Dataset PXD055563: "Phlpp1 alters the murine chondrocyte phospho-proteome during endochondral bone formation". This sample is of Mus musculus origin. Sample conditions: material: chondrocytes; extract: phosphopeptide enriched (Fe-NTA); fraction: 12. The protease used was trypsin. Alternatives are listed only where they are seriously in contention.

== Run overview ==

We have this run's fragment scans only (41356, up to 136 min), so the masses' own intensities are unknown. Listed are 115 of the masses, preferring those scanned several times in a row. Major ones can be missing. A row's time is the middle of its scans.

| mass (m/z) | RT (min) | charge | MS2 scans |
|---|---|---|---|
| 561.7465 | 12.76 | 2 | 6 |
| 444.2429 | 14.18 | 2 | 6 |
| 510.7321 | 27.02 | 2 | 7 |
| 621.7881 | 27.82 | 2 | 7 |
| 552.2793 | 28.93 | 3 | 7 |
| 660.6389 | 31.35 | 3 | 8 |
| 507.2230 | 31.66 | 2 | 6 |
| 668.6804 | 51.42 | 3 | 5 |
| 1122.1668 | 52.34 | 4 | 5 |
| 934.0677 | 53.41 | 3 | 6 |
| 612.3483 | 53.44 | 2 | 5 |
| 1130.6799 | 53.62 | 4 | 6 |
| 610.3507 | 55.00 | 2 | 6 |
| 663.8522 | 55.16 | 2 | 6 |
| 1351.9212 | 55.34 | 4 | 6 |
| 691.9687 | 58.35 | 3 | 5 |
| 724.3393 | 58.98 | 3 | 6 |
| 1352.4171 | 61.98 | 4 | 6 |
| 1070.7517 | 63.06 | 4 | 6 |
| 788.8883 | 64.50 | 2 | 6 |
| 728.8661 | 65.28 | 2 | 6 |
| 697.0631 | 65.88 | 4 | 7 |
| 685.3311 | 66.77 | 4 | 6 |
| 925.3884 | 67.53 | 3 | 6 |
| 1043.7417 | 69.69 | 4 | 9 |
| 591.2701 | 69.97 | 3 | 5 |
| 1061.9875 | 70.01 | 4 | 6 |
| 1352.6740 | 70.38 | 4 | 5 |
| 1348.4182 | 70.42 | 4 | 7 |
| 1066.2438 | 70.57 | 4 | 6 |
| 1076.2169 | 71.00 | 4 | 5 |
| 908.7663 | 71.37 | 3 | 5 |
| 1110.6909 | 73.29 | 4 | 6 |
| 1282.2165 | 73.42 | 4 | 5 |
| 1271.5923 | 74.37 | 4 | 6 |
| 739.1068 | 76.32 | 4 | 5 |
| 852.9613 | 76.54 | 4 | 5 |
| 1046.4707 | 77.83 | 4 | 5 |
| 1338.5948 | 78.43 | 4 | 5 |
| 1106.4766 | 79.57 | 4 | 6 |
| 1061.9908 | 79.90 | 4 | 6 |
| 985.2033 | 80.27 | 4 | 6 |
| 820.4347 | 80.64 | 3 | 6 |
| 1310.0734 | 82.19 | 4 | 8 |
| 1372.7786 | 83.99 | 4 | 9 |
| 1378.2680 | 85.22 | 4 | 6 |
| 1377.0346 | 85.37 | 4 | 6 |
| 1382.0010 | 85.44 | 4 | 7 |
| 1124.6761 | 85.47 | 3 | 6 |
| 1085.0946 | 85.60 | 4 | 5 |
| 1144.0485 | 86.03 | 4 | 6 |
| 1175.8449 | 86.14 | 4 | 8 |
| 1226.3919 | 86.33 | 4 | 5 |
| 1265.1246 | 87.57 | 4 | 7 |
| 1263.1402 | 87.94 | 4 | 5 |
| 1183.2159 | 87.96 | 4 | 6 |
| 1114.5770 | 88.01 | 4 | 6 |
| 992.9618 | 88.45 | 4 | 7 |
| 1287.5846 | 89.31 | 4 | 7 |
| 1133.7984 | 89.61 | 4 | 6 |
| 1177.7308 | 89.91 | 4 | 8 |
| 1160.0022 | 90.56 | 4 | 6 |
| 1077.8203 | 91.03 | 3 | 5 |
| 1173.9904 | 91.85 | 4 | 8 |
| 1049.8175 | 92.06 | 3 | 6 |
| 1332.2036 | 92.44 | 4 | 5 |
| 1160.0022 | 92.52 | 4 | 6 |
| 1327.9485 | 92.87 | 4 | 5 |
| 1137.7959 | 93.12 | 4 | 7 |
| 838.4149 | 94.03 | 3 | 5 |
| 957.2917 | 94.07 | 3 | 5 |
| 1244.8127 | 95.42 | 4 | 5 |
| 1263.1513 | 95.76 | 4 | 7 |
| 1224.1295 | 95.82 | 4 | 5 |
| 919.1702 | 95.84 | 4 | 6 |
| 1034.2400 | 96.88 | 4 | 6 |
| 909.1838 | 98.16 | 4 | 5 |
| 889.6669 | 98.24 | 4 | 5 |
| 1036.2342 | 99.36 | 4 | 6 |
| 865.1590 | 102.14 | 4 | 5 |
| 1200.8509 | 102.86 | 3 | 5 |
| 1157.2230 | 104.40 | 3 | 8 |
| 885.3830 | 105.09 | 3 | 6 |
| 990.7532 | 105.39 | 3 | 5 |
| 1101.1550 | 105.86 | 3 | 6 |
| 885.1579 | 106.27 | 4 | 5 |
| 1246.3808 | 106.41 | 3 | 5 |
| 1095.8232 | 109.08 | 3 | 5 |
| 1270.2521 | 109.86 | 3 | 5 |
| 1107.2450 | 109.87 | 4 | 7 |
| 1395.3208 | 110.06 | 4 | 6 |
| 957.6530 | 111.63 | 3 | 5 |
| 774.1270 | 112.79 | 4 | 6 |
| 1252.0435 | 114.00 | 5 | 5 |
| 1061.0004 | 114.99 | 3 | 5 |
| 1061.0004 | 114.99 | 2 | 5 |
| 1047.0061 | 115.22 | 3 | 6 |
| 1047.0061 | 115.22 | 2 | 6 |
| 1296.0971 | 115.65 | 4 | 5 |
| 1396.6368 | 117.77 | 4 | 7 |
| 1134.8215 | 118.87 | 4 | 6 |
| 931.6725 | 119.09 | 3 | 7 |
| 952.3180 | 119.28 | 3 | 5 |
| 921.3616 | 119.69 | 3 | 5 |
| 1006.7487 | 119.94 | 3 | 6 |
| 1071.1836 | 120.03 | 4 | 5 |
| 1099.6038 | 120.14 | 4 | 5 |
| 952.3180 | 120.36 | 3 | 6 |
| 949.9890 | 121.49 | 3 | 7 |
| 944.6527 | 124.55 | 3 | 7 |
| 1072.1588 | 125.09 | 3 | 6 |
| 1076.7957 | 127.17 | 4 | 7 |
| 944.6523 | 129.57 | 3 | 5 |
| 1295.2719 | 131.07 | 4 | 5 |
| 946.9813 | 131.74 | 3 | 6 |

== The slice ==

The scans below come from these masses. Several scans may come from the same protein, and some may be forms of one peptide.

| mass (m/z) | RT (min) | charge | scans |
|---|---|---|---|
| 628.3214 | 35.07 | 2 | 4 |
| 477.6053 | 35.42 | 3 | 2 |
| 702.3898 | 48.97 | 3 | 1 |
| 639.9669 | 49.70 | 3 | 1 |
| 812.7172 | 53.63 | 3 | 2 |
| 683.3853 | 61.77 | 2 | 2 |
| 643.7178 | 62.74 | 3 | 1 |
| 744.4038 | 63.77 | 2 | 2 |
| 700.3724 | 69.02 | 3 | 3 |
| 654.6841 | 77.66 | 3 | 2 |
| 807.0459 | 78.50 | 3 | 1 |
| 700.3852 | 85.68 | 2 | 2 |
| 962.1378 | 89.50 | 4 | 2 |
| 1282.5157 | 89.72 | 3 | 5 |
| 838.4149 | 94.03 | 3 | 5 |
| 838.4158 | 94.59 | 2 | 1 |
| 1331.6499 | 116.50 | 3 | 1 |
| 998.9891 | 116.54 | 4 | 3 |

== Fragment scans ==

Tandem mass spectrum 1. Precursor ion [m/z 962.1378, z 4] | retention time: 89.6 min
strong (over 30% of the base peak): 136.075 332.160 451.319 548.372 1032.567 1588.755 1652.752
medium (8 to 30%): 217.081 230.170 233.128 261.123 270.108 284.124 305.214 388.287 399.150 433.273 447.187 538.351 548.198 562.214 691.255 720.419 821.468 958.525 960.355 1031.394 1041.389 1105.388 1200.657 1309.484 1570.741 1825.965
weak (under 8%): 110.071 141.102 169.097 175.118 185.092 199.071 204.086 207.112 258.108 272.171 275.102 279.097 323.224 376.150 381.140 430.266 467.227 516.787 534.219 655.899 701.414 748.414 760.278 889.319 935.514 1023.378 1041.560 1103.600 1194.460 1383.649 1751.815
Top candidate: (+42.01)-SYPADDYES(+79.97)EAAYDPYAYPGDYDM(+15.99)HTGDPK(+304.21) (25%); (+42.01)-SYPADDYESEAAYDPY(+79.97)AYPGDYDM(+15.99)HTGDPK(+304.21) (20%); (+42.01)-SYPADDYESEAAY(+79.97)DPYAYPGDYDM(+15.99)HTGDPK(+304.21) (15%); (+42.01)-SYPADDYESEAAYDPYAY(+79.97)PGDYDM(+15.99)HTGDPK(+304.21) (15%)
Protein: Eukaryotic translation initiation factor 3 subunit L (Eif3l, Q8QZY1), if the peptide is right
Peak annotations, assuming the first:
- 451.319: y1
- 548.372: y2
- 720.419: y4
- 821.468: y5
- 958.525: y6
- 1383.649: y9
- 1652.752: y12
- 691.255: b6
- 1041.560: y7-CH4SO
- 1588.755: y12-CH4SO
- 1751.815: y13-CH4SO
- 275.102: b2-H2O
- 270.108: int PGD
- 284.124: int PAD
- 332.160: int YPA
- 376.150: int YDP
- 399.150: int PADD
- 447.187: int YPAD
- 548.198: int PGDYD
- 562.214: int PADDY
- 110.071: immonium H
- 136.075: immonium Y
- 305.214: tag ion

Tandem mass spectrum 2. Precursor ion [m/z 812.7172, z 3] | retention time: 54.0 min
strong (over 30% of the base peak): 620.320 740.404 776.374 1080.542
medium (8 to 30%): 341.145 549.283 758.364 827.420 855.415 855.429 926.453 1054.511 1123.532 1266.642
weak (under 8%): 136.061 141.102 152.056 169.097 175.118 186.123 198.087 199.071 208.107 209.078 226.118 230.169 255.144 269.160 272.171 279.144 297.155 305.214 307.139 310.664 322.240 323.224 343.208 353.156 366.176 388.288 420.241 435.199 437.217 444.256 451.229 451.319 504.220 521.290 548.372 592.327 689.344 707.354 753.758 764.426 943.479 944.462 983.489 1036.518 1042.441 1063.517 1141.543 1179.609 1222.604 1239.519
Top candidate: (+304.21)-DEASS(+79.97)PAQSVPQDPAQTAPR (98%)
Protein: Amyloid-beta A4 precursor protein-binding family A member 3 (Apba3, O88888)
Peak annotations:
- 175.118: y1
- 272.171: y2
- 343.208: y3
- 444.256: y4
- 740.404: y7
- 855.429: y8
- 983.489: y9
- 1080.542: y10
- 1179.609: y11
- 1266.642: y12
- 420.241: b1
- 549.283: b2
- 620.320: b3
- 707.354: b4
- 1042.441: b7
- 255.144: y2-NH3
- 1063.517: y10-NH3
- 689.344: b4-H2O
- 776.374: b5-H3PO4
- 944.462: b7-H3PO4
- 1239.519: b9-H2O
- 521.290: a2
- 592.327: a3
- 141.102: int PA-CO
- 169.097: int PA
- 226.118: int PQ
- 297.155: int PAQ
- 341.145: int PQD
- 305.214: tag ion

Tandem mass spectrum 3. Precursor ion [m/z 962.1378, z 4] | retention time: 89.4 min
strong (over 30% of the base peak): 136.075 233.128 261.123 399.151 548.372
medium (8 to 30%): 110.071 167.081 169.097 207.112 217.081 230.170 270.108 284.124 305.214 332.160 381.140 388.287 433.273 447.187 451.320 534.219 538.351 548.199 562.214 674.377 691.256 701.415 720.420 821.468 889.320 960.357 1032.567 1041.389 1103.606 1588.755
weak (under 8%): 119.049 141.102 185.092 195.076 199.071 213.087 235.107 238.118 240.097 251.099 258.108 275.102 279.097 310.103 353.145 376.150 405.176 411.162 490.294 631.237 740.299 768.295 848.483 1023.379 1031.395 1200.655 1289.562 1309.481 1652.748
Top candidate: (+42.01)-SYPADDYESEAAYDPY(+79.97)AYPGDYDM(+15.99)HTGDPK(+304.21) (10%); (+42.01)-SYPADDYESEAAYDPYAY(+79.97)PGDYDM(+15.99)HTGDPK(+304.21) (10%); (+42.01)-SYPADDYES(+79.97)EAAYDPYAYPGDYDM(+15.99)HTGDPK(+304.21) (10%); (+42.01)-SYPADDYESEAAY(+79.97)DPYAYPGDYDM(+15.99)HTGDPK(+304.21) (10%)
Protein: Eukaryotic translation initiation factor 3 subunit L (Eif3l, Q8QZY1), if the peptide is right
Peak annotations, assuming the first:
- 451.320: y1
- 548.372: y2
- 720.420: y4
- 821.468: y5
- 1652.748: y12
- 691.256: b6
- 1588.755: y12-CH4SO
- 275.102: b2-H2O
- 270.108: int PGD
- 284.124: int PAD
- 332.160: int YPA
- 376.150: int YDP
- 399.151: int PADD
- 411.162: int HTGD
- 447.187: int YPAD
- 548.199: int PGDYD
- 562.214: int PADDY
- 110.071: immonium H
- 136.075: immonium Y
- 305.214: tag ion

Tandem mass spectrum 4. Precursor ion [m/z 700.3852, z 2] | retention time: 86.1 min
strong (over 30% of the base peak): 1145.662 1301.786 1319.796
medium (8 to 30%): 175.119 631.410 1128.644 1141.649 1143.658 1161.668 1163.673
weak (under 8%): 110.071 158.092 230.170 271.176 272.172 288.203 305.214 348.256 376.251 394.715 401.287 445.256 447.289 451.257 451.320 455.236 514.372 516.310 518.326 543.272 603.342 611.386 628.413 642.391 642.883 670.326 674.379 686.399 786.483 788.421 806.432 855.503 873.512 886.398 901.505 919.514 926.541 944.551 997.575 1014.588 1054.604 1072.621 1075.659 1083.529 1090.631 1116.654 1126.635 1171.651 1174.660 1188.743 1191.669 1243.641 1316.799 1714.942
Top candidate: (+304.21)-AAS(+79.97)SANLLLR (99%)
Protein: Echinoderm microtubule-associated protein-like 3 (Eml3, Q8VC03)
Peak annotations:
- 175.119: y1
- 288.203: y2
- 401.287: y3
- 514.372: y4
- 628.413: y5
- 786.483: y7
- 376.251: b1
- 447.289: b2
- 886.398: b6
- 158.092: y1-NH3
- 271.176: y2-NH3
- 611.386: y5-NH3
- 855.503: y8-H3PO4
- 926.541: y9-H3PO4
- 516.310: b3-H3PO4
- 603.342: b4-H3PO4
- 674.379: b5-H3PO4
- 788.421: b6-H3PO4
- 901.505: b7-H3PO4
- 1014.588: b8-H3PO4
- 348.256: a1
- 305.214: tag ion

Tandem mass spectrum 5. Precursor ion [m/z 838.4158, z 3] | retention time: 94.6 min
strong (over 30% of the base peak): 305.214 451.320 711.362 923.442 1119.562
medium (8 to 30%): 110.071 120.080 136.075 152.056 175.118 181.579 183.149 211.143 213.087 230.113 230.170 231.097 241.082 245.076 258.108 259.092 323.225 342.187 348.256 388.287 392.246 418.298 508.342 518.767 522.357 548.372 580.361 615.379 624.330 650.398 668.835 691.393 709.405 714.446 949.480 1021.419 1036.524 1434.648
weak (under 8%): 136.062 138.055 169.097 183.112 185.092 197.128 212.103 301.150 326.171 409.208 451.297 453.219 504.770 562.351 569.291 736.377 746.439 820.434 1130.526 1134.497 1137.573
Top candidate: (+304.21)-SYSS(+79.97)PDITQALQEEEK(+304.21) (60%); (+304.21)-SYS(+79.97)SPDITQALQEEEK(+304.21) (35%)
Protein: Ubiquitin carboxyl-terminal hydrolase 8 (Usp8, Q80U87)
Peak annotations, assuming the first:
- 451.320: y1
- 580.361: y2
- 709.405: y3
- 392.246: b1
- 1021.419: b6
- 1134.497: b7
- 1434.648: b10
- 562.351: y2-H2O
- 691.393: y3-H2O
- 820.434: y4-H2O
- 949.480: y5-NH3
- 624.330: b3-H2O
- 711.362: b4-H3PO4
- 923.442: b6-H3PO4
- 1036.524: b7-H3PO4
- 1137.573: b8-H3PO4
- 185.092: int PD-CO
- 212.103: int TQ-H2O
- 213.087: int PD
- 230.113: int TQ
- 231.097: int EE-CO
- 241.082: int EE-H2O
- 258.108: int QE
- 259.092: int EE
- 301.150: int TQA
- 326.171: int PDI
- 136.075: immonium Y
- 305.214: tag ion

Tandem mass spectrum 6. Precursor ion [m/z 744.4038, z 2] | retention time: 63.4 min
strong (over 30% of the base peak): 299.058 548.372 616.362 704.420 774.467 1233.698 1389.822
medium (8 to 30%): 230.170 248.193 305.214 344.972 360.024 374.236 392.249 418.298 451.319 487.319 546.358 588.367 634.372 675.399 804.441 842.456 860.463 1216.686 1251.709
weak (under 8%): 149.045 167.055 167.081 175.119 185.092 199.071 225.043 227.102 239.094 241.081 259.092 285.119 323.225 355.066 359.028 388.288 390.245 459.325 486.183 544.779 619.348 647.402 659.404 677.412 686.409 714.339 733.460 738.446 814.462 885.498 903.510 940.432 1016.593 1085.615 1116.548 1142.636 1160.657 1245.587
Top candidate: (+304.21)-S(+79.97)LEPEPK(+304.21) (99%)
Protein: FH1/FH2 domain-containing protein 1 (Fhod1, Q6P9Q4)
Peak annotations:
- 451.319: y1
- 548.372: y2
- 677.412: y3
- 774.467: y4
- 903.510: y5
- 1016.593: y6
- 714.339: b3
- 940.432: b5
- 659.404: y3-H2O
- 885.498: y5-H2O
- 487.319: b2-H3PO4
- 616.362: b3-H3PO4
- 842.456: b5-H3PO4
- 305.214: tag ion

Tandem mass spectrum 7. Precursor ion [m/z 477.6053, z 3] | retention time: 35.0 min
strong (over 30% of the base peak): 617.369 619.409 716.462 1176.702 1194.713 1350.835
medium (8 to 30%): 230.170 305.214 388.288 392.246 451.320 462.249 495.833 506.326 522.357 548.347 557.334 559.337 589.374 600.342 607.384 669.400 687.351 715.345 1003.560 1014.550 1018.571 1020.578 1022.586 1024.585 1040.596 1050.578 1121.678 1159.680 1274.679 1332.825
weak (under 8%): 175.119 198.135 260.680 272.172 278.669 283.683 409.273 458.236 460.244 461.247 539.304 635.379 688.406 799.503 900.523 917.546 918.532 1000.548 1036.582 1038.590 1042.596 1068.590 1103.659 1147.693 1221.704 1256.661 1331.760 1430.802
Top candidate: (+304.21)-SRS(+79.97)PPAK(+304.21) (99%)
Protein: Splicing factor, arginine/serine-rich 18 (Pnisr, B2RUA1)
Peak annotations:
- 451.320: y1
- 522.357: y2
- 619.409: y3
- 716.462: y4
- 392.246: b1
- 548.347: b2
- 715.345: b3
- 617.369: b3-H3PO4
- 687.351: a3
- 1430.802: prec
- 305.214: tag ion

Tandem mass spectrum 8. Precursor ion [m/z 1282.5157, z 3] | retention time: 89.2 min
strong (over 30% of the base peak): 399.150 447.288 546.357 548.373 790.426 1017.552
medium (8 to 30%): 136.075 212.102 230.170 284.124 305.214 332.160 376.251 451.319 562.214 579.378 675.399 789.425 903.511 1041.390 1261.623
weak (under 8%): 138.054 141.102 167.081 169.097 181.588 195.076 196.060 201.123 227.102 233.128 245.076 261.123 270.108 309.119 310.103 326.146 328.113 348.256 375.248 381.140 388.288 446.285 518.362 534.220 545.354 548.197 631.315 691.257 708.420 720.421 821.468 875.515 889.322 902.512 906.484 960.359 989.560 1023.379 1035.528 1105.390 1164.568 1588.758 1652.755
Top candidate: (+42.01)-SYPADDYES(+79.97)EAAYDPYAYPGDYDM(+15.99)HTGDPK(+304.21) (25%); (+42.01)-SYPADDYESEAAYDPYAY(+79.97)PGDYDM(+15.99)HTGDPK(+304.21) (15%); (+42.01)-SYPADDY(+79.97)ESEAAYDPYAYPGDYDM(+15.99)HTGDPK(+304.21) (5%); (+42.01)-SYPADDYESEAAYDPY(+79.97)AYPGDYDM(+15.99)HTGDPK(+304.21) (5%)
Protein: Eukaryotic translation initiation factor 3 subunit L (Eif3l, Q8QZY1), if the peptide is right
Peak annotations, assuming the first:
- 451.319: y1
- 548.373: y2
- 720.421: y4
- 821.468: y5
- 1652.755: y12
- 691.257: b6
- 1588.758: y12-CH4SO
- 136.075: immonium Y
- 305.214: tag ion

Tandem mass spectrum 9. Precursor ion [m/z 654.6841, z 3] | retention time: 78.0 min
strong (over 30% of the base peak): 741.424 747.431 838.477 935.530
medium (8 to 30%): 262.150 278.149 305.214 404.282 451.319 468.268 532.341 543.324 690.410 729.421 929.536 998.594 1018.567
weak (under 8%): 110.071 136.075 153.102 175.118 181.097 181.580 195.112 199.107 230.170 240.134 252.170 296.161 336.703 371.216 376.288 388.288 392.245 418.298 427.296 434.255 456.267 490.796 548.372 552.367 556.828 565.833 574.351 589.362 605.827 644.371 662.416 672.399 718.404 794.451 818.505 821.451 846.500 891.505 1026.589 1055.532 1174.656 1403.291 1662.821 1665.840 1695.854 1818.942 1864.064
Top candidate: (+304.21)-VQGTGVT(+79.97)PPPTPLGTR (99%)
Protein: Pyridoxal-dependent decarboxylase domain-containing protein 1 (Pdxdc1, Q99K01)
Peak annotations:
- 175.118: y1
- 543.324: y5
- 644.371: y6
- 741.424: y7
- 371.216: y7++
- 838.477: y8
- 935.530: y9
- 468.268: y9++
- 404.282: b1
- 532.341: b2
- 589.362: b3
- 690.410: b4
- 747.431: b5
- 846.500: b6
- 821.451: y8-NH3
- 1018.567: y10-H3PO4
- 1174.656: y12-H3PO4
- 672.399: b4-H2O
- 729.421: b5-H2O
- 929.536: b7-H3PO4
- 1026.589: b8-H3PO4
- 376.288: a1
- 662.416: a4
- 818.505: a6
- 181.097: int PT-H2O
- 195.112: int PP
- 199.107: int PT
- 278.149: int PPT-H2O
- 296.161: int PPT
- 305.214: tag ion

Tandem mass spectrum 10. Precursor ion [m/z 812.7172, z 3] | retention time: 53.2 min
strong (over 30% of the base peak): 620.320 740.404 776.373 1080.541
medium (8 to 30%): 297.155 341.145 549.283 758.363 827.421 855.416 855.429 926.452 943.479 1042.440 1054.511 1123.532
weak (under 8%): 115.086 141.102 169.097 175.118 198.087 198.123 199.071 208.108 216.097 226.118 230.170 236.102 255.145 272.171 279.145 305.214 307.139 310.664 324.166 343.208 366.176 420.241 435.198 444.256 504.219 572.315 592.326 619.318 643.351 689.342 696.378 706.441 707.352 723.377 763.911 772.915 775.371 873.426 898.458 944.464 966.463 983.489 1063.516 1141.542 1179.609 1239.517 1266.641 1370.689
Same precursor as scan 2. Recurring here: that scan's y3, y4, y7, y8, y9, y10, y11 and y12.
Top candidate: (+304.21)-DEASS(+79.97)PAQSVPQDPAQTAPR (99%)
Protein: Amyloid-beta A4 precursor protein-binding family A member 3 (Apba3, O88888)
Peak annotations:
- 175.118: y1
- 272.171: y2
- 343.208: y3
- 444.256: y4
- 572.315: y5
- 643.351: y6
- 740.404: y7
- 855.429: y8
- 983.489: y9
- 1080.541: y10
- 1179.609: y11
- 1266.641: y12
- 420.241: b1
- 549.283: b2
- 620.320: b3
- 707.352: b4
- 1042.440: b7
- 255.145: y2-NH3
- 723.377: y7-NH3
- 966.463: y9-NH3
- 1063.516: y10-NH3
- 689.342: b4-H2O
- 776.373: b5-H3PO4
- 873.426: b6-H3PO4
- 944.464: b7-H3PO4
- 1239.517: b9-H2O
- 592.326: a3
- 141.102: int PA-CO
- 169.097: int PA
- 198.087: int QS-H2O
- 198.123: int PQ-CO
- 216.097: int QS
- 226.118: int PQ
- 297.155: int PAQ
- 341.145: int PQD
- 305.214: tag ion

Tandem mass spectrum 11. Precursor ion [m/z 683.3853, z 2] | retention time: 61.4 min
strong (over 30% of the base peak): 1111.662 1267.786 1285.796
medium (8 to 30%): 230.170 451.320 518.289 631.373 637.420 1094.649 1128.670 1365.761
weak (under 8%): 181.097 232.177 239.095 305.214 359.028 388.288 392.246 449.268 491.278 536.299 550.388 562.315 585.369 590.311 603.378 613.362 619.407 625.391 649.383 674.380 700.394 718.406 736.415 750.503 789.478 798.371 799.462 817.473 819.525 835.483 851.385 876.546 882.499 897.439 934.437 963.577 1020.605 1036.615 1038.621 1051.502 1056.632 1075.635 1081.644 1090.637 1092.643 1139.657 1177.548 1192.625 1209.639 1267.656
Top candidate: (+304.21)-SGS(+79.97)ISVK(+304.21) (99%)
Protein: Splicing factor, arginine/serine-rich 18 (Pnisr, B2RUA1)
Peak annotations:
- 451.320: y1
- 550.388: y2
- 637.420: y3
- 750.503: y4
- 392.246: b1
- 449.268: b2
- 619.407: y3-H2O
- 819.525: y5-H3PO4
- 876.546: y6-H3PO4
- 518.289: b3-H3PO4
- 631.373: b4-H3PO4
- 718.406: b5-H3PO4
- 798.371: b5-H2O
- 817.473: b6-H3PO4
- 897.439: b6-H2O
- 674.380: prec-H2O++
- 1365.761: prec
- 305.214: tag ion

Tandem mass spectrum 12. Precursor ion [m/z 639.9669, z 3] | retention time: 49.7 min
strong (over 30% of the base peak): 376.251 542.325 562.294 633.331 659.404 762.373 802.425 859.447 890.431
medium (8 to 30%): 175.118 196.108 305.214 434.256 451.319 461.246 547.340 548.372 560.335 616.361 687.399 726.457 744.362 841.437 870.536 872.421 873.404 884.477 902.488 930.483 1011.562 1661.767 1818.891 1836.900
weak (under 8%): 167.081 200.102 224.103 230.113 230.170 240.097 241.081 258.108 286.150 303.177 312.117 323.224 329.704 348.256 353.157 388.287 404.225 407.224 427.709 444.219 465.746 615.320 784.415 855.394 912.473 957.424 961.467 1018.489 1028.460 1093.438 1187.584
Top candidate: (+304.21)-ELS(+79.97)ADGAQEATGTQR (99%)
Protein: Ubiquitin carboxyl-terminal hydrolase 8 (Usp8, Q80U87)
Peak annotations:
- 175.118: y1
- 303.177: y2
- 404.225: y3
- 461.246: y4
- 562.294: y5
- 633.331: y6
- 762.373: y7
- 890.431: y8
- 961.467: y9
- 1018.489: y10
- 434.256: b1
- 547.340: b2
- 957.424: b6
- 1028.460: b7
- 286.150: y2-NH3
- 444.219: y4-NH3
- 615.320: y6-H2O
- 744.362: y7-H2O
- 872.421: y8-H2O
- 873.404: y8-NH3
- 616.361: b3-H3PO4
- 687.399: b4-H3PO4
- 802.425: b5-H3PO4
- 859.447: b6-H3PO4
- 930.483: b7-H3PO4
- 1187.584: b9-H3PO4
- 200.102: int AQ
- 230.113: int TQ
- 240.097: int QE-H2O
- 258.108: int QE
- 305.214: tag ion

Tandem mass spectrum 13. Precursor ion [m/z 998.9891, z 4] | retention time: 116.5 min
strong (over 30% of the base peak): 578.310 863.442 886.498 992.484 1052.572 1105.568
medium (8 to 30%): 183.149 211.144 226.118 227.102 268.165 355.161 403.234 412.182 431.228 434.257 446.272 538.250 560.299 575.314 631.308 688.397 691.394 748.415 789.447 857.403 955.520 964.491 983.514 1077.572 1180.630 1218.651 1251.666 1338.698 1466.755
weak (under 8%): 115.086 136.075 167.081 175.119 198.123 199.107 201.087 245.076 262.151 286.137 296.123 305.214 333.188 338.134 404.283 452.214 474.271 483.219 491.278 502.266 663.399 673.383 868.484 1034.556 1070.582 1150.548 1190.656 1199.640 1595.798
Top candidate: (+304.21)-EGSLGDELLPLGYAEPEPQEGASAGAPS(+79.97)PTLELASR (99%)
Protein: BTB/POZ domain-containing protein KCTD12 (Kctd12, Q6WVG3)
Peak annotations:
- 175.119: y1
- 262.151: y2
- 333.188: y3
- 446.272: y4
- 575.314: y5
- 688.397: y6
- 789.447: y7
- 886.498: y8
- 1150.548: y10
- 434.257: b1
- 491.278: b2
- 578.310: b3
- 691.394: b4
- 748.415: b5
- 863.442: b6
- 992.484: b7
- 1105.568: b8
- 1218.651: b9
- 868.484: y8-H2O
- 955.520: y9-H3PO4
- 1052.572: y10-H3PO4
- 1180.630: y12-H3PO4
- 1251.666: y13-H3PO4
- 1338.698: y14-H3PO4
- 1466.755: y16-H3PO4
- 1595.798: y17-H3PO4
- 560.299: b3-H2O
- 673.383: b4-H2O
- 663.399: a4
- 964.491: a7
- 1077.572: a8
- 1190.656: a9
- 183.149: int LP-CO
- 198.123: int PQ-CO
- 199.107: int PT
- 201.087: int AE
- 211.144: int LP
- 226.118: int PQ
- 227.102: int EP
- 245.076: int DE
- 268.165: int PLG
- 286.137: int LGD
- 355.161: int EPQ
- 412.182: int PQEG
- 431.228: int PLGY
- 452.214: int PEPQ
- 483.219: int PQEGA
- 502.266: int PLGYA
- 631.308: int PLGYAE
- 136.075: immonium Y
- 305.214: tag ion

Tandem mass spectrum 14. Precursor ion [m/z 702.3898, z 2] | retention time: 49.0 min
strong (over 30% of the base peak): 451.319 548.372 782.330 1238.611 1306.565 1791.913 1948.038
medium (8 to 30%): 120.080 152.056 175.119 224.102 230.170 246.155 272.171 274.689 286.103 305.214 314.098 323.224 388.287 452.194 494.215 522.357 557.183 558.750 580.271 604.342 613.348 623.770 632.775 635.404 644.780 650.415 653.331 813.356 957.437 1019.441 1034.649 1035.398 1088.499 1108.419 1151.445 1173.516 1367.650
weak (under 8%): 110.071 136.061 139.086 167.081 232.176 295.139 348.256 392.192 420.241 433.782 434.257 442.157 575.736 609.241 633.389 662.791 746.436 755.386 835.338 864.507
Top candidate: no peptide assigned

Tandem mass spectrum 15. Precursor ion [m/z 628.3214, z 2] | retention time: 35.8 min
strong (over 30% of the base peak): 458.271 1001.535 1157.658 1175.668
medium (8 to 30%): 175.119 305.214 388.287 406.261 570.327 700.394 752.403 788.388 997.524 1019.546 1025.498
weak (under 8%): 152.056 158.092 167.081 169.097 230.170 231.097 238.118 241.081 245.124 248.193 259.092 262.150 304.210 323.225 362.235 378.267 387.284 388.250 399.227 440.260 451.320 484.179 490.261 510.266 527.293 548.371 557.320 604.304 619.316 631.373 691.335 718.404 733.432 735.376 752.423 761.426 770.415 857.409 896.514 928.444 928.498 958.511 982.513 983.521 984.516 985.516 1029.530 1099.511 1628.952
Top candidate: (+304.21)-TPQS(+79.97)PVSR (99%)
Protein: FH1/FH2 domain-containing protein 1 (Fhod1, Q6P9Q4)
Peak annotations:
- 175.119: y1
- 262.150: y2
- 458.271: y4
- 406.261: b1
- 631.373: b3
- 158.092: y1-NH3
- 245.124: y2-NH3
- 440.260: y4-H2O
- 527.293: y5-H3PO4
- 752.403: y7-H3PO4
- 700.394: b4-H3PO4
- 896.514: b6-H3PO4
- 378.267: a1
- 619.316: prec-H2O++
- 305.214: tag ion

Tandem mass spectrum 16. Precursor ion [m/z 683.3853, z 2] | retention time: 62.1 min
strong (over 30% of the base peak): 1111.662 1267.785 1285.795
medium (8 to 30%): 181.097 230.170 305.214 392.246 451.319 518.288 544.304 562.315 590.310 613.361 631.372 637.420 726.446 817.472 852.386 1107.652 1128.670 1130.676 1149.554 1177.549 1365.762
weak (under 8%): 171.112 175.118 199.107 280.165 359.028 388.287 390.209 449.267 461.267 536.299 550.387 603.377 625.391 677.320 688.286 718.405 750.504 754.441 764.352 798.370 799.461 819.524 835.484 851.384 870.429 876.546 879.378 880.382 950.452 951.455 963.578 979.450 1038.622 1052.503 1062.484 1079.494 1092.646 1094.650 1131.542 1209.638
The same precursor as scan 11. Shared peaks include scan 11's b1, b2, y1, y2, y3 and y4.
Top candidate: (+304.21)-SGS(+79.97)ISVK(+304.21) (99%)
Protein: Splicing factor, arginine/serine-rich 18 (Pnisr, B2RUA1)
Peak annotations:
- 451.319: y1
- 550.387: y2
- 637.420: y3
- 750.504: y4
- 392.246: b1
- 449.267: b2
- 819.524: y5-H3PO4
- 876.546: y6-H3PO4
- 518.288: b3-H3PO4
- 631.372: b4-H3PO4
- 718.405: b5-H3PO4
- 798.370: b5-H2O
- 817.472: b6-H3PO4
- 1365.762: prec
- 305.214: tag ion

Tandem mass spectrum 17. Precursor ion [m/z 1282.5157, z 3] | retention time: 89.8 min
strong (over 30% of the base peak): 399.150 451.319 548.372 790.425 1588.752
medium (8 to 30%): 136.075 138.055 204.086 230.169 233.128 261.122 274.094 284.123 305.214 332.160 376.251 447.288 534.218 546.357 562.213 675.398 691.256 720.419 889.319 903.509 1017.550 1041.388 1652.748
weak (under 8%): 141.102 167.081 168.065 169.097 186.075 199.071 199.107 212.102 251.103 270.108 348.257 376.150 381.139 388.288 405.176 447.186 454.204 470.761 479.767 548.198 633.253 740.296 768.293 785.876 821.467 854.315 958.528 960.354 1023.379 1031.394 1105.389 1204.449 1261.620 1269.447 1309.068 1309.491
Top candidate: (+42.01)-SYPADDYES(+79.97)EAAYDPYAYPGDYDM(+15.99)HTGDPK(+304.21) (35%); (+42.01)-SYPADDYESEAAYDPYAY(+79.97)PGDYDM(+15.99)HTGDPK(+304.21) (20%); (+42.01)-SYPADDYESEAAY(+79.97)DPYAYPGDYDM(+15.99)HTGDPK(+304.21) (15%); (+42.01)-SYPADDYESEAAYDPY(+79.97)AYPGDYDM(+15.99)HTGDPK(+304.21) (15%)
Protein: Eukaryotic translation initiation factor 3 subunit L (Eif3l, Q8QZY1)
Peak annotations, assuming the first:
- 451.319: y1
- 548.372: y2
- 720.419: y4
- 821.467: y5
- 958.528: y6
- 479.767: y6++
- 1652.748: y12
- 691.256: b6
- 854.315: b7
- 470.761: y6-H2O++
- 1588.752: y12-CH4SO
- 270.108: int PGD
- 284.123: int PAD
- 332.160: int YPA
- 376.150: int YDP
- 399.150: int PADD
- 447.186: int YPAD
- 548.198: int PGDYD
- 562.213: int PADDY
- 136.075: immonium Y
- 305.214: tag ion

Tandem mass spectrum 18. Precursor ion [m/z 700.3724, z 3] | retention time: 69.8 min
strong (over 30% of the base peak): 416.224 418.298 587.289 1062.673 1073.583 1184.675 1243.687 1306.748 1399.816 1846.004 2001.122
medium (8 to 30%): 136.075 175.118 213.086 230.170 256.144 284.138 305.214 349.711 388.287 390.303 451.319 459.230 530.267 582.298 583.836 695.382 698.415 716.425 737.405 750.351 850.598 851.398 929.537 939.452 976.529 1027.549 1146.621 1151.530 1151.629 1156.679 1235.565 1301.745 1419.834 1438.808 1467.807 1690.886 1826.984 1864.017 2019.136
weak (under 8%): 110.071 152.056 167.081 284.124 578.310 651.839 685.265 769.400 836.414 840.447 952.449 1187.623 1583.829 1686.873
Top candidate: (+304.21)-IK(+304.21)PDEDLPS(+79.97)PGSR (99%)
Protein: Transcriptional activator GLI3 (Gli3, Q61602)
Peak annotations:
- 175.118: y1
- 416.224: y4
- 418.298: b1
- 850.598: b2
- 1062.673: b4
- 1306.748: b6
- 1419.834: b7
- 582.298: y6-H3PO4
- 695.382: y7-H3PO4
- 939.452: y9-H3PO4
- 1151.530: y11-H3PO4
- 1583.829: y12-H3PO4
- 390.303: a1
- 305.214: tag ion

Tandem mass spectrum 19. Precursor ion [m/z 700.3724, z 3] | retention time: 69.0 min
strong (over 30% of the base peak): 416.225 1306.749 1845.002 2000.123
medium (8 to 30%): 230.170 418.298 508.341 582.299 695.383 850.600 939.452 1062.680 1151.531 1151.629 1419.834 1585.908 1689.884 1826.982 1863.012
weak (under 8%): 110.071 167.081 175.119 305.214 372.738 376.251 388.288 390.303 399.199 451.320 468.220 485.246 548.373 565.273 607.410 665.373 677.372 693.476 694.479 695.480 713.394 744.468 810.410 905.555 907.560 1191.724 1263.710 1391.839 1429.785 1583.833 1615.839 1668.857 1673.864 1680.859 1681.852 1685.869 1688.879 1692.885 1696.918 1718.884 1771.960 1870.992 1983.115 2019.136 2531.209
The same precursor as scan 18. The peaks in common include scan 18's b1, b2, b4, b6, b7, y1 and y4.
Top candidate: (+304.21)-IK(+304.21)PDEDLPS(+79.97)PGSR (99%)
Protein: Transcriptional activator GLI3 (Gli3, Q61602)
Peak annotations:
- 175.119: y1
- 416.225: y4
- 418.298: b1
- 850.600: b2
- 1062.680: b4
- 1191.724: b5
- 1306.749: b6
- 1419.834: b7
- 399.199: y4-NH3
- 485.246: y5-H3PO4
- 582.299: y6-H3PO4
- 695.383: y7-H3PO4
- 810.410: y8-H3PO4
- 939.452: y9-H3PO4
- 1151.531: y11-H3PO4
- 1583.833: y12-H3PO4
- 1585.908: b9-H3PO4
- 390.303: a1
- 1391.839: a7
- 305.214: tag ion

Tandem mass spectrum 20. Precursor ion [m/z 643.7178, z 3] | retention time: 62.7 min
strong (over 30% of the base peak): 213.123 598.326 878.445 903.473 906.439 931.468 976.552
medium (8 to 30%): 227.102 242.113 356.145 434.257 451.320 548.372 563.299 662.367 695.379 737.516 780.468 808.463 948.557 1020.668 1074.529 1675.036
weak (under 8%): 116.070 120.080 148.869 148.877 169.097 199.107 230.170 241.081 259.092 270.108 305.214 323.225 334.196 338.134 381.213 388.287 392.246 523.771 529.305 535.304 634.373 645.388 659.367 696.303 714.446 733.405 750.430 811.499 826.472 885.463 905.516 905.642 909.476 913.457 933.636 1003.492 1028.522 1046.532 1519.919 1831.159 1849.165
Top candidate: (+304.21)-K(+304.21)PVSPPS(+79.97)PK(+304.21) (90%)
Protein: FH1/FH2 domain-containing protein 1 (Fhod1, Q6P9Q4)
Peak annotations:
- 451.320: y1
- 548.372: y2
- 909.476: y5
- 737.516: b1
- 933.636: b3
- 1020.668: b4
- 714.446: y4-H3PO4
- 811.499: y5-H3PO4
- 905.642: a3
- 305.214: tag ion

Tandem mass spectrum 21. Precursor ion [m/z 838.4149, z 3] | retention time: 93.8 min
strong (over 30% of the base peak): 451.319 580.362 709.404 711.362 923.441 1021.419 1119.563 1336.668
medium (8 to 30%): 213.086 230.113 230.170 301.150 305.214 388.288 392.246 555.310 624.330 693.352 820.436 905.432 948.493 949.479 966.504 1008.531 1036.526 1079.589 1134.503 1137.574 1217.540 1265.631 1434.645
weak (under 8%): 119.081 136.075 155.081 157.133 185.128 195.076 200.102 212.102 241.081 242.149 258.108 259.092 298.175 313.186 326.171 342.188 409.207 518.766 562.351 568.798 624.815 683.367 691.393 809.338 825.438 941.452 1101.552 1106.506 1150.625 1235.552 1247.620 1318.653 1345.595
Top candidate: (+304.21)-SYS(+79.97)SPDITQALQEEEK(+304.21) (50%); (+304.21)-SYSS(+79.97)PDITQALQEEEK(+304.21) (45%)
Protein: Ubiquitin carboxyl-terminal hydrolase 8 (Usp8, Q80U87)
Peak annotations, assuming the first:
- 451.319: y1
- 580.362: y2
- 709.404: y3
- 966.504: y5
- 1079.589: y6
- 1150.625: y7
- 392.246: b1
- 555.310: b2
- 809.338: b4
- 1021.419: b6
- 1134.503: b7
- 1235.552: b8
- 1434.645: b10
- 562.351: y2-H2O
- 691.393: y3-H2O
- 820.436: y4-H2O
- 948.493: y5-H2O
- 949.479: y5-NH3
- 624.330: b3-H3PO4
- 711.362: b4-H3PO4
- 923.441: b6-H3PO4
- 1036.526: b7-H3PO4
- 1137.574: b8-H3PO4
- 1217.540: b8-H2O
- 1265.631: b9-H3PO4
- 1345.595: b9-H2O
- 1336.668: b10-H3PO4
- 1106.506: a7
- 157.133: int AL-CO
- 185.128: int AL
- 200.102: int QA
- 212.102: int TQ-H2O
- 213.086: int PD
- 230.113: int TQ
- 241.081: int EE-H2O
- 242.149: int LQ
- 258.108: int QE
- 259.092: int EE
- 301.150: int TQA
- 313.186: int QAL
- 326.171: int PDI
- 136.075: immonium Y
- 305.214: tag ion

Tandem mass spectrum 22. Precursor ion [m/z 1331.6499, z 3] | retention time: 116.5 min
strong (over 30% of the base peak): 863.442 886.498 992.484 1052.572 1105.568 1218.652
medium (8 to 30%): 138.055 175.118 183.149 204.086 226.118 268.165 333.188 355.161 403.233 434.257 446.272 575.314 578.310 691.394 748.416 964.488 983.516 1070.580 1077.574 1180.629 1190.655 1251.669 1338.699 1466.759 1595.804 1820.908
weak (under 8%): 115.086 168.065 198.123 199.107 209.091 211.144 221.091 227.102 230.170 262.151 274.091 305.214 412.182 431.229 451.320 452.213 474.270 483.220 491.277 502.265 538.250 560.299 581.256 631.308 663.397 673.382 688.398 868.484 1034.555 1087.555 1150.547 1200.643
The same neutral mass as scan 13, at another charge and at about the same time. Shared peaks include scan 13's y1, y2, y3, y4, y5, y6, y8 and y10.
Top candidate: (+304.21)-EGSLGDELLPLGYAEPEPQEGASAGAPS(+79.97)PTLELASR (99%)
Protein: BTB/POZ domain-containing protein KCTD12 (Kctd12, Q6WVG3)
Peak annotations:
- 175.118: y1
- 262.151: y2
- 333.188: y3
- 446.272: y4
- 575.314: y5
- 688.398: y6
- 886.498: y8
- 1150.547: y10
- 434.257: b1
- 491.277: b2
- 578.310: b3
- 691.394: b4
- 748.416: b5
- 863.442: b6
- 992.484: b7
- 1105.568: b8
- 1218.652: b9
- 868.484: y8-H2O
- 1052.572: y10-H3PO4
- 1180.629: y12-H3PO4
- 1251.669: y13-H3PO4
- 1338.699: y14-H3PO4
- 1466.759: y16-H3PO4
- 1595.804: y17-H3PO4
- 1820.908: y19-H3PO4
- 560.299: b3-H2O
- 673.382: b4-H2O
- 1087.555: b8-H2O
- 1200.643: b9-H2O
- 663.397: a4
- 964.488: a7
- 1077.574: a8
- 1190.655: a9
- 183.149: int LP-CO
- 198.123: int PQ-CO
- 199.107: int PT
- 209.091: int EP-H2O
- 211.144: int LP
- 221.091: int GY
- 226.118: int PQ
- 227.102: int EP
- 268.165: int PLG
- 355.161: int EPQ
- 412.182: int PQEG
- 431.229: int PLGY
- 452.213: int PEPQ
- 483.220: int PQEGA
- 502.265: int PLGYA
- 581.256: int PEPQE
- 631.308: int PLGYAE
- 305.214: tag ion

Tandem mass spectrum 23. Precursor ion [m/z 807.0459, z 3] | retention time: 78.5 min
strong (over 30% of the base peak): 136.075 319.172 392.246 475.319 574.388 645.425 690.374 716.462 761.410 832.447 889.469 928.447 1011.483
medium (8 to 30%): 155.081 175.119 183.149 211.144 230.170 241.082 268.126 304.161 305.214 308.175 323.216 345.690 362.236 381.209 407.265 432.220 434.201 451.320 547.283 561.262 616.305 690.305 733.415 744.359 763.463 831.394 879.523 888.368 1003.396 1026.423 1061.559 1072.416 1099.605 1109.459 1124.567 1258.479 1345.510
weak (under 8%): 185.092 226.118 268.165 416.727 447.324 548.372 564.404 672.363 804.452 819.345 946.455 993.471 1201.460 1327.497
Top candidate: (+304.21)-SPSGGAAGPLLT(+79.97)PSQS(+79.97)LDGSR (95%)
Protein: BTB/POZ domain-containing protein KCTD12 (Kctd12, Q6WVG3)
Peak annotations:
- 175.119: y1
- 319.172: y3
- 434.201: y4
- 547.283: y5
- 1026.423: y9
- 392.246: b1
- 690.374: b5
- 761.410: b6
- 832.447: b7
- 889.469: b8
- 1099.605: b10
- 616.305: y6-H3PO4
- 744.359: y7-H3PO4
- 831.394: y8-H3PO4
- 928.447: y9-H3PO4
- 1109.459: y10-H3PO4
- 672.363: b5-H2O
- 733.415: a6
- 804.452: a7
- 226.118: int AGP
- 268.165: int GPL
- 305.214: tag ion

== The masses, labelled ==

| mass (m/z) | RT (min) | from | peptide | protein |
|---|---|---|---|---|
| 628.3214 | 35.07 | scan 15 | (+304.21)-TPQS(+79.97)PVSR | Fhod1 |
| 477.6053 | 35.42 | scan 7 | (+304.21)-SRS(+79.97)PPAK(+304.21) | Pnisr |
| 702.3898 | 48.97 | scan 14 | unassigned | - |
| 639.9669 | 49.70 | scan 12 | (+304.21)-ELS(+79.97)ADGAQEATGTQR | Usp8 |
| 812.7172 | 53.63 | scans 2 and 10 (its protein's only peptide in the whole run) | (+304.21)-DEASS(+79.97)PAQSVPQDPAQTAPR | Apba3 (rests on one peptide) |
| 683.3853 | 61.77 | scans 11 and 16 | (+304.21)-SGS(+79.97)ISVK(+304.21) | Pnisr |
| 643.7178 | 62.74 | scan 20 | (+304.21)-K(+304.21)PVSPPS(+79.97)PK(+304.21) | Fhod1 |
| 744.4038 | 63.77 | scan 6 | (+304.21)-S(+79.97)LEPEPK(+304.21) | Fhod1 |
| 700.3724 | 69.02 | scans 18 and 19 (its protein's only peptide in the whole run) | (+304.21)-IK(+304.21)PDEDLPS(+79.97)PGSR | Gli3 (rests on one peptide) |
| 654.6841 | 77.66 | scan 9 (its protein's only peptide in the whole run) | (+304.21)-VQGTGVT(+79.97)PPPTPLGTR | Pdxdc1 (rests on one peptide) |
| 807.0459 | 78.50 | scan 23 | (+304.21)-SPSGGAAGPLLT(+79.97)PSQS(+79.97)LDGSR | Kctd12 |
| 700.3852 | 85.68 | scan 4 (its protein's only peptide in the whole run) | (+304.21)-AAS(+79.97)SANLLLR | Eml3 (rests on one peptide) |
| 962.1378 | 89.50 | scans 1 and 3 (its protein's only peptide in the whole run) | (+42.01)-SYPADDYES(+79.97)EAAYDPYAYPGDYDM(+15.99)HTGDPK(+304.21) (only a guess) | Eif3l, if the peptide is right (rests on one peptide) |
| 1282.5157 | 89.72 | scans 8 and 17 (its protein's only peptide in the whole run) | (+42.01)-SYPADDYES(+79.97)EAAYDPYAYPGDYDM(+15.99)HTGDPK(+304.21) (site uncertain) | Eif3l (rests on one peptide) |
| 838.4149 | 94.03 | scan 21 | (+304.21)-SYS(+79.97)SPDITQALQEEEK(+304.21) (site uncertain) | Usp8 |
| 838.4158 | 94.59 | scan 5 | (+304.21)-SYSS(+79.97)PDITQALQEEEK(+304.21) (site uncertain) | Usp8 |
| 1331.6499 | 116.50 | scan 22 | (+304.21)-EGSLGDELLPLGYAEPEPQEGASAGAPS(+79.97)PTLELASR | Kctd12 |
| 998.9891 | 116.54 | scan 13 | (+304.21)-EGSLGDELLPLGYAEPEPQEGASAGAPS(+79.97)PTLELASR | Kctd12 |

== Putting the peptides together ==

- Scans 5, 12 and 21: 2 peptides of Ubiquitin carboxyl-terminal hydrolase 8 (Usp8, Q80U87). These scans cover residues 533-547 and 678-693 of its 1080 residues.
- Scans 6, 15 and 20: 3 peptides of FH1/FH2 domain-containing protein 1 (Fhod1, Q6P9Q4). These scans cover residues 499-506 and 514-529 of its 1197 residues.
- Scans 7, 11 and 16: 2 peptides of Splicing factor, arginine/serine-rich 18 (Pnisr, B2RUA1). These scans cover residues 561-567 and 724-730 of its 814 residues.
- Scans 13, 22 and 23: 2 peptides of BTB/POZ domain-containing protein KCTD12 (Kctd12, Q6WVG3). These scans cover residues 151-207 of its 327 residues.